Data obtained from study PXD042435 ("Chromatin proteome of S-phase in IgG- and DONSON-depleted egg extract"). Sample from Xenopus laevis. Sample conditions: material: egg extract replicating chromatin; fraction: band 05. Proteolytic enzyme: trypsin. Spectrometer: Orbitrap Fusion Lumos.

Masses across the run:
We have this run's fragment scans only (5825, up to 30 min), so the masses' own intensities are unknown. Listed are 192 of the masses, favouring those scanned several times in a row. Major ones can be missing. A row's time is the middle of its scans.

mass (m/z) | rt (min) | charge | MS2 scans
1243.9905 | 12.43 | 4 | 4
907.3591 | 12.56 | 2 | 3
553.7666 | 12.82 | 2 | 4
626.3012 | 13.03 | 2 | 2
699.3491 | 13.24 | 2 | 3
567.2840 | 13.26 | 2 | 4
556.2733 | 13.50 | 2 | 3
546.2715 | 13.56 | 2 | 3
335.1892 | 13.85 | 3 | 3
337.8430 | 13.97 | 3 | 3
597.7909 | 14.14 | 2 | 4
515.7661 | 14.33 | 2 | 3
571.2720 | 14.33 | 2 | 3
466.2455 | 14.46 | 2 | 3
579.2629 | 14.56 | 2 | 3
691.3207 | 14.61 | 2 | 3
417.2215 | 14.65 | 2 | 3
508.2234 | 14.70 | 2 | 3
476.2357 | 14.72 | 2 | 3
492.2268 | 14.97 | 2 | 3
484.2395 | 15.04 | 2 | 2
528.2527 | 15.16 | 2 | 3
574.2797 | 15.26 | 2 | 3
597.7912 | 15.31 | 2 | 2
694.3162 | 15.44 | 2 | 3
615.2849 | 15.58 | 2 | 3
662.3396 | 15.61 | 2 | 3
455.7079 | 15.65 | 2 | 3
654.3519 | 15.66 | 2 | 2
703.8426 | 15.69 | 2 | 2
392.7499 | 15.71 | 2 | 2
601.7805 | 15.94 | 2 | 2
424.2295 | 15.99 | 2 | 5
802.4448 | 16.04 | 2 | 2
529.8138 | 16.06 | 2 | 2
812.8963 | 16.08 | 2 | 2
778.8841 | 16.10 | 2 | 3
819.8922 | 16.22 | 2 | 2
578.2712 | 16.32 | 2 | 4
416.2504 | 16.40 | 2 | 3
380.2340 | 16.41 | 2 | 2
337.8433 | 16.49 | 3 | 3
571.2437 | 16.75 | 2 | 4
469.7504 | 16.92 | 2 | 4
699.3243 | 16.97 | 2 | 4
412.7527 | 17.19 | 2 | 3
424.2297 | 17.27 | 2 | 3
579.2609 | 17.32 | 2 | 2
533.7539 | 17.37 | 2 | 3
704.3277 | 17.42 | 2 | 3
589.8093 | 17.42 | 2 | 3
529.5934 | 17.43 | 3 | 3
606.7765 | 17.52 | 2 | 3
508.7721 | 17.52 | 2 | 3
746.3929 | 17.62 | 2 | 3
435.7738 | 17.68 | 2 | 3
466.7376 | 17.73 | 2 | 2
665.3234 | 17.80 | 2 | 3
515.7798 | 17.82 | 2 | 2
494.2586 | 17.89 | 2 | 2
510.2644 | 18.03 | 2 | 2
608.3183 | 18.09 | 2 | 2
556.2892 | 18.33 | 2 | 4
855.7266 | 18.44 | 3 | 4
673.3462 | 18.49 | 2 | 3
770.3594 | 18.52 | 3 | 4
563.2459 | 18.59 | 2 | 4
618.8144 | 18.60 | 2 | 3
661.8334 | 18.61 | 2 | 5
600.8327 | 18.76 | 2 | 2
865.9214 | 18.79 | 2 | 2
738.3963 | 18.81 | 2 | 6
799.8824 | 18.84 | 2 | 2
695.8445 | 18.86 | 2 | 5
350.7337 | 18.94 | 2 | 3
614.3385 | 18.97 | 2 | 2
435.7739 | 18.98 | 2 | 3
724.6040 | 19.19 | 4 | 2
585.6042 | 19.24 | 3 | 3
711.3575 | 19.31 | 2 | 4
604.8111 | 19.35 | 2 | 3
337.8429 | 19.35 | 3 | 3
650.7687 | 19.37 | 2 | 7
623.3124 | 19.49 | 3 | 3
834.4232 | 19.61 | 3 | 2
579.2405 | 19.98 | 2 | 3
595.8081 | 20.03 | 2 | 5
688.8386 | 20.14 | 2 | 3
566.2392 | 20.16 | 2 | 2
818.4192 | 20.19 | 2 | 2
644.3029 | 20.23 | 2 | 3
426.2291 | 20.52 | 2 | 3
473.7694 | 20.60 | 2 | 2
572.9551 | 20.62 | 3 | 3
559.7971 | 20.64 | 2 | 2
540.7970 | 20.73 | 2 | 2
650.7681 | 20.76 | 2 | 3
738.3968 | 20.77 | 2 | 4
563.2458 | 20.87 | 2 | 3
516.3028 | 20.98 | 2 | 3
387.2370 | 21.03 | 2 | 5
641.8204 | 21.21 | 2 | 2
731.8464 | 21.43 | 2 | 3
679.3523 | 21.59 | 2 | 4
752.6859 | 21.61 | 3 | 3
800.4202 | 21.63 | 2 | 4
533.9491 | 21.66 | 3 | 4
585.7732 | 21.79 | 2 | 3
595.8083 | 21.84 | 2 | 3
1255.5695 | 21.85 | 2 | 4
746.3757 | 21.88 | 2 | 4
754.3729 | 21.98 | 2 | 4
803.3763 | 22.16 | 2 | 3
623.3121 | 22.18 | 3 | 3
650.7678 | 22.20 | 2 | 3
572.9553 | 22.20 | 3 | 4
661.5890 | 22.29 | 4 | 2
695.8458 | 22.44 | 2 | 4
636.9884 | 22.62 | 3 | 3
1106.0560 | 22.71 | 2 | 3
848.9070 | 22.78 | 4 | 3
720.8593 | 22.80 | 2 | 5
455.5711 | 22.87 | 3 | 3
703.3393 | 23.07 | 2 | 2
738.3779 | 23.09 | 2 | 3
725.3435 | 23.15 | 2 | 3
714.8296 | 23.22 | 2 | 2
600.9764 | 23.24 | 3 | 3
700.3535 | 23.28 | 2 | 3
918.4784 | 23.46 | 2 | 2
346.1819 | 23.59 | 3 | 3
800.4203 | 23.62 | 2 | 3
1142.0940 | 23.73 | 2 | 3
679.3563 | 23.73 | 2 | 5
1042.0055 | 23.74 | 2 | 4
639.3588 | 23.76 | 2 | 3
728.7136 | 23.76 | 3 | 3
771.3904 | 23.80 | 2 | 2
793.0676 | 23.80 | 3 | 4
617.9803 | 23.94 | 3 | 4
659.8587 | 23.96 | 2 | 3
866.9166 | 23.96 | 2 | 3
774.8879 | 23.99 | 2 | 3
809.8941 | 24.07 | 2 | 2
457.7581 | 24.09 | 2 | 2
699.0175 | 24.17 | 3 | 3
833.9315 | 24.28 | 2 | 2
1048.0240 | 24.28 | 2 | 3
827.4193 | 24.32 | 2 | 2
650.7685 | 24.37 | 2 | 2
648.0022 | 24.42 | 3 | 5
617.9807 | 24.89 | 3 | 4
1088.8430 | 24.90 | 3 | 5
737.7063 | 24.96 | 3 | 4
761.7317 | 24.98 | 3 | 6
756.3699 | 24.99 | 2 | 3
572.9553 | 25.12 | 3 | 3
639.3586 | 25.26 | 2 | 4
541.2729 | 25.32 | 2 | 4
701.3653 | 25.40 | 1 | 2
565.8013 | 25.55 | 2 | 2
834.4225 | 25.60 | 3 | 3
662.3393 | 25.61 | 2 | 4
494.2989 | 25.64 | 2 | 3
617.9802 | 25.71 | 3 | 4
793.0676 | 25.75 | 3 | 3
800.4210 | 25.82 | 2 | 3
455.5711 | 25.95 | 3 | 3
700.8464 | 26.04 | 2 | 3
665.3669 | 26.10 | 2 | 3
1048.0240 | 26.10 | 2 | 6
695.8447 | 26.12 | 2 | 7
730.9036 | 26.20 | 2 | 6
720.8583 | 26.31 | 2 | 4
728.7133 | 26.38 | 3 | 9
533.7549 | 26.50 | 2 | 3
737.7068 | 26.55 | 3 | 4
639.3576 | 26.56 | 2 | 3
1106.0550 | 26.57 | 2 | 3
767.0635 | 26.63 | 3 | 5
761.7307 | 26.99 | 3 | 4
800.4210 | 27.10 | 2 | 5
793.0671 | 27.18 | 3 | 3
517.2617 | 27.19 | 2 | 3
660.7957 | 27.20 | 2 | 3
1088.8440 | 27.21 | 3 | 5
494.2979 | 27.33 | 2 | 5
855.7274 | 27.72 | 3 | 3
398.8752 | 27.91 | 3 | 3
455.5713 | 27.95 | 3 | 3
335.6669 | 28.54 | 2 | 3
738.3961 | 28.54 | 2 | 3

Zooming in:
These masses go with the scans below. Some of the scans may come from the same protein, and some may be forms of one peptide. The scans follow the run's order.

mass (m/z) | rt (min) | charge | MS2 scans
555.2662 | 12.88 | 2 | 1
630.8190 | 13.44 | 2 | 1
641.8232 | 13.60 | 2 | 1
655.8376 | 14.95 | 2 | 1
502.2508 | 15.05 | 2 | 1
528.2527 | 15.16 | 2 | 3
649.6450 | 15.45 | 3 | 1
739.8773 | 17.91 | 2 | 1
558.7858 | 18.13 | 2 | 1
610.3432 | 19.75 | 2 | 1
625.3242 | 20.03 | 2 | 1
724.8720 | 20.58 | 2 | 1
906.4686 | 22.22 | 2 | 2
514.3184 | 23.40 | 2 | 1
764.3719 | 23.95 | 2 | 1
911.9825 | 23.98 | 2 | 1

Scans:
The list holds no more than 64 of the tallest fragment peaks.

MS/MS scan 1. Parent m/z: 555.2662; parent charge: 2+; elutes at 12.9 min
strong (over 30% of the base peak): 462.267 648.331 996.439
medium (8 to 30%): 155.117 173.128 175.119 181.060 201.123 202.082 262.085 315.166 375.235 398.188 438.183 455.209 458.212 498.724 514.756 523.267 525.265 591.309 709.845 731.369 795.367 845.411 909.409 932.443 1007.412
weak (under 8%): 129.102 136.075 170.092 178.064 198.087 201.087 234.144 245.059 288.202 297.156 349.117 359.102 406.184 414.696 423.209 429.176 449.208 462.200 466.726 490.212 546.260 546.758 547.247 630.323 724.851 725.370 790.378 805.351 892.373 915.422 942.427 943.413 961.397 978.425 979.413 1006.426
Annotated peaks: 175.119 = y1, 288.202 = y2, 375.235 = y3, 462.267 = y4, 591.309 = y5, 648.331 = y6, 795.367 = y7, 398.188 = y7^2, 909.409 = y8, 455.209 = y8^2, 996.439 = y9, 498.724 = y9^2, 201.123 = b2, 315.166 = b3, 462.200 = b4, 630.323 = y6-18, 731.369 = y7-64, 845.411 = y8-64, 423.209 = y8-64^2, 932.443 = y9-64, 978.425 = y9-18, 979.413 = y9-17, 466.726 = y9-64^2, 490.212 = y9-17^2, 297.156 = b3-18, 173.128 = a2, 523.267 = precursor-64^2, 546.260 = precursor-18^2, 546.758 = precursor-17^2, 202.082 = internal SN, 262.085 = internal NM(ox), 349.117 = internal SNM(ox)
Peptide matches:
  LSNM(ox)GESSLR | 99%

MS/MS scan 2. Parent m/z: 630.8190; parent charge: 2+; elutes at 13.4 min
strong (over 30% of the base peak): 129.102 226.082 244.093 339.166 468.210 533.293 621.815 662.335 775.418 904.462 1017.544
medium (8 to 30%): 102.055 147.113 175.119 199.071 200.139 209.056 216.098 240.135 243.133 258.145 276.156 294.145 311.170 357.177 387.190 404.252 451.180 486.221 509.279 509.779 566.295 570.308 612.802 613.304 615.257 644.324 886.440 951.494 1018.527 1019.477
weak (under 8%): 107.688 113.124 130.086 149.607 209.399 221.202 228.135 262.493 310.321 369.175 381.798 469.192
Annotated peaks: 147.113 = y1, 276.156 = y2, 404.252 = y3, 533.293 = y4, 662.335 = y5, 775.418 = y6, 904.462 = y7, 1017.544 = y8, 509.279 = y8^2, 566.295 = y9^2, 244.093 = b2, 357.177 = b3, 486.221 = b4, 129.102 = y1-18, 130.086 = y1-17, 258.145 = y2-18, 644.324 = y5-18, 226.082 = b2-18, 339.166 = b3-18, 468.210 = b4-18, 469.192 = b4-17, 102.055 = a1, 216.098 = a2, 621.815 = precursor-18^2, 200.139 = internal NL-28, 228.135 = internal NL, 243.133 = internal LE, 369.175 = internal EEK-18, 387.190 = internal EEK, 509.779 = y8^2+i
Peptide matches:
  ENLELEEKEK | 99%

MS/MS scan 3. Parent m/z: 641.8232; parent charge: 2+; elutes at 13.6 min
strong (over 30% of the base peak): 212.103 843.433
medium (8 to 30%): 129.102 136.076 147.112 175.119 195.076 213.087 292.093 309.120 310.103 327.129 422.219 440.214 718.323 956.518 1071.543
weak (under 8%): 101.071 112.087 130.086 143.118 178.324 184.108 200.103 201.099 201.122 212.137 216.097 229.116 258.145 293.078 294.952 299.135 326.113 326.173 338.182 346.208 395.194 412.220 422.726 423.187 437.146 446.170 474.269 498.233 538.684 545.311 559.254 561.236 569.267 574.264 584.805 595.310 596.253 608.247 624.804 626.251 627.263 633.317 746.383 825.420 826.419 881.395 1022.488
Annotated peaks: 147.112 = y1, 346.208 = y3, 474.269 = y4, 545.311 = y5, 746.383 = y7, 843.433 = y8, 422.219 = y8^2, 956.518 = y9, 1071.543 = y10, 584.805 = y11^2, 212.103 = b2, 327.129 = b3, 440.214 = b4, 129.102 = y1-18, 130.086 = y1-17, 258.145 = y2-17, 825.420 = y8-18, 195.076 = b2-17, 309.120 = b3-18, 310.103 = b3-17, 423.187 = b4-17, 184.108 = a2, 299.135 = a3, 412.220 = a4, 633.317 = precursor-17^2, 200.103 = internal AQ, 213.087 = internal PD, 326.173 = internal PDL, 498.233 = internal PNSAQ, 569.267 = internal PNSAQA, 101.071 = Q immonium
Peptide matches:
  NPDLPNSAQAQK | 99%

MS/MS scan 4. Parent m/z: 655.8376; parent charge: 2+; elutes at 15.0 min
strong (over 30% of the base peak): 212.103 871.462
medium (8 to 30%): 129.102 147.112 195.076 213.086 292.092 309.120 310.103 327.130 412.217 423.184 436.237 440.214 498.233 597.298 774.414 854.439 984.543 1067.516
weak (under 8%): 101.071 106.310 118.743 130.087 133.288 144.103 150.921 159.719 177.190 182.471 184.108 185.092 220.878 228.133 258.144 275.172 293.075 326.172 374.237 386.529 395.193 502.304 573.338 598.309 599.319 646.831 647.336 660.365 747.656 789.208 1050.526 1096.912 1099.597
Annotated peaks: 147.112 = y1, 275.172 = y2, 374.237 = y3, 502.304 = y4, 573.338 = y5, 660.365 = y6, 774.414 = y7, 871.462 = y8, 436.237 = y8^2, 984.543 = y9, 212.103 = b2, 327.130 = b3, 440.214 = b4, 129.102 = y1-18, 130.087 = y1-17, 258.144 = y2-17, 854.439 = y8-17, 195.076 = b2-17, 309.120 = b3-18, 310.103 = b3-17, 423.184 = b4-17, 184.108 = a2, 412.217 = a4, 646.831 = precursor-18^2, 647.336 = precursor-17^2, 185.092 = internal PD-28, 213.086 = internal PD, 228.133 = internal QV, 326.172 = internal PDL, 498.233 = internal PNSAQ, 597.298 = internal PNSAQV, 101.071 = Q immonium
Peptide matches:
  NPDLPNSAQVQK | 99%

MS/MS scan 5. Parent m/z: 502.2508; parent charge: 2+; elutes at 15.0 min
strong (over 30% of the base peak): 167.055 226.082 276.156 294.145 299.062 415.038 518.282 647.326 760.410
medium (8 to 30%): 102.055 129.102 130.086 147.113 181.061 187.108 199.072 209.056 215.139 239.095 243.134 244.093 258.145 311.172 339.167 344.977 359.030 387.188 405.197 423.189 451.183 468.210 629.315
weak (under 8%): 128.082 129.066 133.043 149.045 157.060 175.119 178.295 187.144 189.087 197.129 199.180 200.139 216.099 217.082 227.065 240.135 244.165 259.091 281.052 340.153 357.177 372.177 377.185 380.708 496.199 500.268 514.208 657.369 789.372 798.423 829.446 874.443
Annotated peaks: 147.113 = y1, 276.156 = y2, 405.197 = y3, 518.282 = y4, 647.326 = y5, 760.410 = y6, 380.708 = y6^2, 244.093 = b2, 357.177 = b3, 129.102 = y1-18, 130.086 = y1-17, 258.145 = y2-18, 387.188 = y3-18, 500.268 = y4-18, 629.315 = y5-18, 226.082 = b2-18, 227.065 = b2-17, 339.167 = b3-18, 340.153 = b3-17, 468.210 = b4-18, 102.055 = a1, 216.099 = a2, 215.139 = internal LE-28, 243.134 = internal LE, 259.091 = internal EE, 372.177 = internal ELE
Peptide matches:
  ENLELEEK | 50%
  ENLEIEEK | 50%
These differ only by I and L, which have the same mass.

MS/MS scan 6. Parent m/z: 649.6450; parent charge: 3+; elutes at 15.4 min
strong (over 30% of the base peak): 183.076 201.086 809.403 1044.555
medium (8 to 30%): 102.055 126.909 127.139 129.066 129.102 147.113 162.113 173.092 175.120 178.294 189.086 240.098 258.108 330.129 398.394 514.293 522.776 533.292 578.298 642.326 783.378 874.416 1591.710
Annotated peaks: 147.113 = y1, 533.292 = y4, 1044.555 = y9, 522.776 = y9^2, 809.403 = y14^2, 201.086 = b2, 330.129 = b3, 129.102 = y1-18, 578.298 = y10-17^2, 642.326 = y11-17^2, 183.076 = b2-18, 102.055 = a1, 173.092 = a2, 189.086 = internal ST, 240.098 = internal EQ-18, 258.108 = internal EQ
Peptide matches:
  (ac)-SAESTEQQPDTVVKEEK | 90%

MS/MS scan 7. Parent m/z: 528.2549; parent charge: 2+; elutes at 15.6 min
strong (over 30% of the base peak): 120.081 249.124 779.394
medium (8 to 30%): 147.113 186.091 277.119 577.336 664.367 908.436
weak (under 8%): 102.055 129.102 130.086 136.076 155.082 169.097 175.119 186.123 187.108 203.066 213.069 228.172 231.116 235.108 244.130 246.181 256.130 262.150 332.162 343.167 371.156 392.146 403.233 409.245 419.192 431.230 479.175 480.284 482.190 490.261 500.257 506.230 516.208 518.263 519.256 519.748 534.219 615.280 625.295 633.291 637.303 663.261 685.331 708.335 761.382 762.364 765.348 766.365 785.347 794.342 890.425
Annotated peaks: 147.113 = y1, 246.181 = y2, 409.245 = y3, 480.284 = y4, 577.336 = y5, 664.367 = y6, 779.394 = y7, 908.436 = y8, 277.119 = b2, 392.146 = b3, 479.175 = b4, 129.102 = y1-18, 130.086 = y1-17, 228.172 = y2-18, 761.382 = y7-18, 762.364 = y7-17, 890.425 = y8-18, 249.124 = a2, 519.256 = precursor-18^2, 519.748 = precursor-17^2, 169.097 = internal PA, 203.066 = internal DS, 235.108 = internal AY, 256.130 = internal SPA, 332.162 = internal PAY, 371.156 = internal DSPA, 419.192 = internal SPAY, 431.230 = internal PAYV, 102.055 = E immonium, 120.081 = F immonium, 136.076 = Y immonium
Peptide matches:
  FEDSPAYVK | 99%

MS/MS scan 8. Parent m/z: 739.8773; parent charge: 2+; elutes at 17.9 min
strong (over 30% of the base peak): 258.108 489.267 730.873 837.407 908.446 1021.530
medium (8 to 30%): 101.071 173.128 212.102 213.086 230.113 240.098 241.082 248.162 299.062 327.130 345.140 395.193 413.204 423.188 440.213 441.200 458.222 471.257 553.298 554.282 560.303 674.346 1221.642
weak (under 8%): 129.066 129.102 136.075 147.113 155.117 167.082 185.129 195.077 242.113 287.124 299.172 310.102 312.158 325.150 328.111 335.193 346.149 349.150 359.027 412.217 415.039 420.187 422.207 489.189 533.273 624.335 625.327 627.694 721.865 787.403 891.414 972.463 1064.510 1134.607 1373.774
Annotated peaks: 147.113 = y1, 248.162 = y2, 335.193 = y3, 489.267 = y5, 560.303 = y6, 674.346 = y7, 837.407 = y8, 908.446 = y9, 1021.530 = y10, 1134.607 = y11, 1221.642 = y12, 258.108 = b2, 345.140 = b3, 458.222 = b4, 129.102 = y1-18, 471.257 = y5-18, 891.414 = y9-17, 240.098 = b2-18, 241.082 = b2-17, 327.130 = b3-18, 328.111 = b3-17, 440.213 = b4-18, 441.200 = b4-17, 553.298 = b5-18, 554.282 = b5-17, 624.335 = b6-18, 787.403 = b7-18, 101.071 = a1, 230.113 = a2, 730.873 = precursor-18^2, 185.129 = internal IA, 242.113 = internal PGS, 349.150 = internal AYN, 420.187 = internal AYNA, 136.075 = Y immonium
Peptide matches:
  QESIIAYNAPGSTK | 99%

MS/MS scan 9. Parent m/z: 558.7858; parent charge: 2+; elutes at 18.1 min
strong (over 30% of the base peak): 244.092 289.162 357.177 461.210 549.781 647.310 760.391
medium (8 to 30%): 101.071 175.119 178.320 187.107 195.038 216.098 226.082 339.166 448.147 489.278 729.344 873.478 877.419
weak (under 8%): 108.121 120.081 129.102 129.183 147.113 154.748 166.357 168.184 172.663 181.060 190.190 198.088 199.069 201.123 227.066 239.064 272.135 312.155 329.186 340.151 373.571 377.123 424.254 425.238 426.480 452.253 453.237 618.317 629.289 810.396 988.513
Annotated peaks: 175.119 = y1, 289.162 = y2, 461.210 = y4, 647.310 = y6, 760.391 = y7, 873.478 = y8, 988.513 = y9, 244.092 = b2, 357.177 = b3, 272.135 = y2-17, 226.082 = b2-18, 227.066 = b2-17, 339.166 = b3-18, 340.151 = b3-17, 452.253 = b4-18, 453.237 = b4-17, 810.396 = b8-18, 101.071 = a1, 216.098 = a2, 549.781 = precursor-18^2, 187.107 = internal SV, 201.123 = internal LS
Peptide matches:
  QDLLSVGDNR | 99%

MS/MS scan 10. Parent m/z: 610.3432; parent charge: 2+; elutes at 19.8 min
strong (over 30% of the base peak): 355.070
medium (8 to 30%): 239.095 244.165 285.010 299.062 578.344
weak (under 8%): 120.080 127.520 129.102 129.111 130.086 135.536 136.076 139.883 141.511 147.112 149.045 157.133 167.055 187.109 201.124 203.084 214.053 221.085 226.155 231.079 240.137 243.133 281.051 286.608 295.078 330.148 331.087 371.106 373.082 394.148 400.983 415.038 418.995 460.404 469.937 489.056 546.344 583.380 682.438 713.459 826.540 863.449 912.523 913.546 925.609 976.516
Annotated peaks: 147.112 = y1, 244.165 = y2, 713.459 = y6, 826.540 = y7, 925.609 = y8, 295.078 = b2, 394.148 = b3, 863.449 = b7, 976.516 = b8, 129.102 = y1-18, 130.086 = y1-17, 226.155 = y2-18, 231.079 = b2-64, 330.148 = b3-64, 912.523 = b8-64, 578.344 = precursor-64^2
Peptide matches:
  M(ox)M(ox)VLDKLLPK | 99%

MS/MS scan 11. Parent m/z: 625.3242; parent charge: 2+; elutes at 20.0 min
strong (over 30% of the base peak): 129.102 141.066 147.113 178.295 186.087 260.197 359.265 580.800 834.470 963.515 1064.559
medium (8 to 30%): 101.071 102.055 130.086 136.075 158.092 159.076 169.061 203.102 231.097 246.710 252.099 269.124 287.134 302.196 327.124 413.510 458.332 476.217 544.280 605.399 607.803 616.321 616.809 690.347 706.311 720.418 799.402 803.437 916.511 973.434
Annotated peaks: -
Peptide matches: unassigned

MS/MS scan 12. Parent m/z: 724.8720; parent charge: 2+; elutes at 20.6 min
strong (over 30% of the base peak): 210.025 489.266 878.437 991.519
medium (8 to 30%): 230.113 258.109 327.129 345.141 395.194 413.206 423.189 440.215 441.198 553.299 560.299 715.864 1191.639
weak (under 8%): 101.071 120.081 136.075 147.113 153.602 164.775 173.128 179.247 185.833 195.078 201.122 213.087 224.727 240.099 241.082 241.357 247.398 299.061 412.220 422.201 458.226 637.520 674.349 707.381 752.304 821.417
Annotated peaks: 147.113 = y1, 489.266 = y5, 560.299 = y6, 674.349 = y7, 821.417 = y8, 878.437 = y9, 991.519 = y10, 1191.639 = y12, 258.109 = b2, 345.141 = b3, 458.226 = b4, 240.099 = b2-18, 241.082 = b2-17, 327.129 = b3-18, 440.215 = b4-18, 441.198 = b4-17, 553.299 = b5-18, 101.071 = a1, 230.113 = a2, 715.864 = precursor-18^2, 173.128 = internal SI-28, 201.122 = internal SI, 120.081 = F immonium
Peptide matches:
  QESIIGFNAPGSTK | 99%

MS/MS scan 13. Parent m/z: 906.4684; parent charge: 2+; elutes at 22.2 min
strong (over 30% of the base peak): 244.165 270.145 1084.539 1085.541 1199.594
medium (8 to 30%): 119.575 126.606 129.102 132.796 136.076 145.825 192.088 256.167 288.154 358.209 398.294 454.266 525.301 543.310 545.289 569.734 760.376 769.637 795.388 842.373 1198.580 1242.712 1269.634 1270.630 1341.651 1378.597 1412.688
Annotated peaks: 244.165 = y2, 358.209 = y3, 1084.539 = y9, 1198.580 = y10, 1269.634 = y11, 288.154 = b3, 543.310 = b6, 129.102 = y1-18, 270.145 = b3-18, 454.266 = b5-18, 525.301 = b6-18, 256.167 = internal LAA
Peptide matches:
  TSVLAAANPVESQWNPK | 90%

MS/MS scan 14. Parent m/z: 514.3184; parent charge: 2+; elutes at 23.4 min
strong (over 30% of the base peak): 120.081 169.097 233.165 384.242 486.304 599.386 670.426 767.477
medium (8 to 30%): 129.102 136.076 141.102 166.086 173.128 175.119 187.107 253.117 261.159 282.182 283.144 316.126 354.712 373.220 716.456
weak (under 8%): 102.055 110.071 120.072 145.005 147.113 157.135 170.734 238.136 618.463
Annotated peaks: 175.119 = y1, 373.220 = y3, 486.304 = y4, 599.386 = y5, 670.426 = y6, 767.477 = y7, 384.242 = y7^2, 261.159 = b2, 233.165 = a2, 141.102 = internal PA-28, 169.097 = internal PA, 282.182 = internal LPA, 120.081 = F immonium
Peptide matches:
  FLPALLTPR | 99%

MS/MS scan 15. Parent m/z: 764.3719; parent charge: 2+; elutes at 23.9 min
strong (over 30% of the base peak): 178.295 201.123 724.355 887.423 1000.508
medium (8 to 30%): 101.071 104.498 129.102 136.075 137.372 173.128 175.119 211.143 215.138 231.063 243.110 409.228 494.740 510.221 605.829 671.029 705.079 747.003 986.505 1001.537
Annotated peaks: 175.119 = y1, 409.228 = y3, 724.355 = y6, 887.423 = y7, 1000.508 = y8, 605.829 = y10^2, 231.063 = b2, 510.221 = b5-18, 173.128 = internal SI-28, 201.123 = internal SI, 211.143 = internal PL, 136.075 = Y immonium
Peptide matches:
  DDSPLLYSIDAYR | 99%

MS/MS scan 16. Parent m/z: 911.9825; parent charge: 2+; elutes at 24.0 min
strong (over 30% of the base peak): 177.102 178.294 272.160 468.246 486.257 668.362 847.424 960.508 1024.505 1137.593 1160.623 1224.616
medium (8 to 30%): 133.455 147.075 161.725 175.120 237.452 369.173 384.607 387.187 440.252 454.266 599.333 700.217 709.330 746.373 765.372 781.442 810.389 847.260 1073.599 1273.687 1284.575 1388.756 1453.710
Annotated peaks: 175.120 = y1, 709.330 = y7, 810.389 = y8, 1024.505 = y10, 1137.593 = y11, 1224.616 = y12, 272.160 = b3, 486.257 = b5, 599.333 = b6, 847.424 = y9-64, 960.508 = y10-64, 1073.599 = y11-64, 1160.623 = y12-64, 468.246 = b5-18, 668.362 = b7-18, 781.442 = b8-18
Peptide matches:
  TGIVDISILTTGM(ox)SATAR | 85%

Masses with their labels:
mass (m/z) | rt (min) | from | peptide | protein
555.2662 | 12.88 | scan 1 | LSNM(ox)GESSLR | SWI/SNF-related matrix-associated actin-dependent regulator of chromatin subfamily A member 5 (A0A974DSD6)
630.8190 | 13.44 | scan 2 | ENLELEEKEK | SWI/SNF-related matrix-associated actin-dependent regulator of chromatin subfamily A member 5 (A0A974DSD6)
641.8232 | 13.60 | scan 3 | NPDLPNSAQAQK | a variant or close relative of SWI/SNF-related matrix-associated actin-dependent regulator of chromatin subfamily A member 5 (A0A974DSD6)
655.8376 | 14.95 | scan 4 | NPDLPNSAQVQK | SWI/SNF-related matrix-associated actin-dependent regulator of chromatin subfamily A member 5 (A0A974DSD6)
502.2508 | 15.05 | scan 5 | ENLELEEK (I or L uncertain) | SWI/SNF-related matrix-associated actin-dependent regulator of chromatin subfamily A member 5 (A0A974DSD6)
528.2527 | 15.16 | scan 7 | FEDSPAYVK | SWI/SNF-related matrix-associated actin-dependent regulator of chromatin subfamily A member 5 (A0A974DSD6)
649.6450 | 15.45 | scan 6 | (ac)-SAESTEQQPDTVVKEEK | SWI/SNF-related matrix-associated actin-dependent regulator of chromatin subfamily A member 5 (A0A974DSD6)
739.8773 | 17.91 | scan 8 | QESIIAYNAPGSTK | SWI/SNF-related matrix-associated actin-dependent regulator of chromatin subfamily A member 5 (A0A974DSD6)
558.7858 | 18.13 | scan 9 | QDLLSVGDNR | a variant or close relative of SWI/SNF-related matrix-associated actin-dependent regulator of chromatin subfamily A member 5 (A0A974DSD6)
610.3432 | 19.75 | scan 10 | M(ox)M(ox)VLDKLLPK | SWI/SNF-related matrix-associated actin-dependent regulator of chromatin subfamily A member 5 (A0A974DSD6)
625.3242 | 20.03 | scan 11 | unlabelled | -
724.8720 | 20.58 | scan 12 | QESIIGFNAPGSTK | a variant or close relative of SWI/SNF-related matrix-associated actin-dependent regulator of chromatin subfamily A member 5 (A0A974DSD6)
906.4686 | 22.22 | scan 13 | TSVLAAANPVESQWNPK | mcm4-b (or a close relative)
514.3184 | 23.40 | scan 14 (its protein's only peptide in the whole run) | FLPALLTPR | Fanconi anaemia group A protein N-terminal domain-containing protein (A0A974GZP0) (rests on one peptide)
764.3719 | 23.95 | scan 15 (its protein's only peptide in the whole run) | DDSPLLYSIDAYR | Anillin (A0A974HNK3) (rests on one peptide)
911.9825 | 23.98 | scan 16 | TGIVDISILTTGM(ox)SATAR | mcm4-b (or a close relative)

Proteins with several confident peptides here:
- Scans 1, 2, 3, 4, 5, 6, 7, 8, 9, 10 and 12: 11 peptides of SWI/SNF-related matrix-associated actin-dependent regulator of chromatin subfamily A member 5 (XELAEV_18009263mg, A0A974DSD6) or of its close relatives.
- Scans 13 and 16: 2 peptides of DNA replication licensing factor mcm4-B (mcm4-b, P30664). These scans cover residues 611-627 and 778-795 of its 863 residues. Each could also come from a close relative.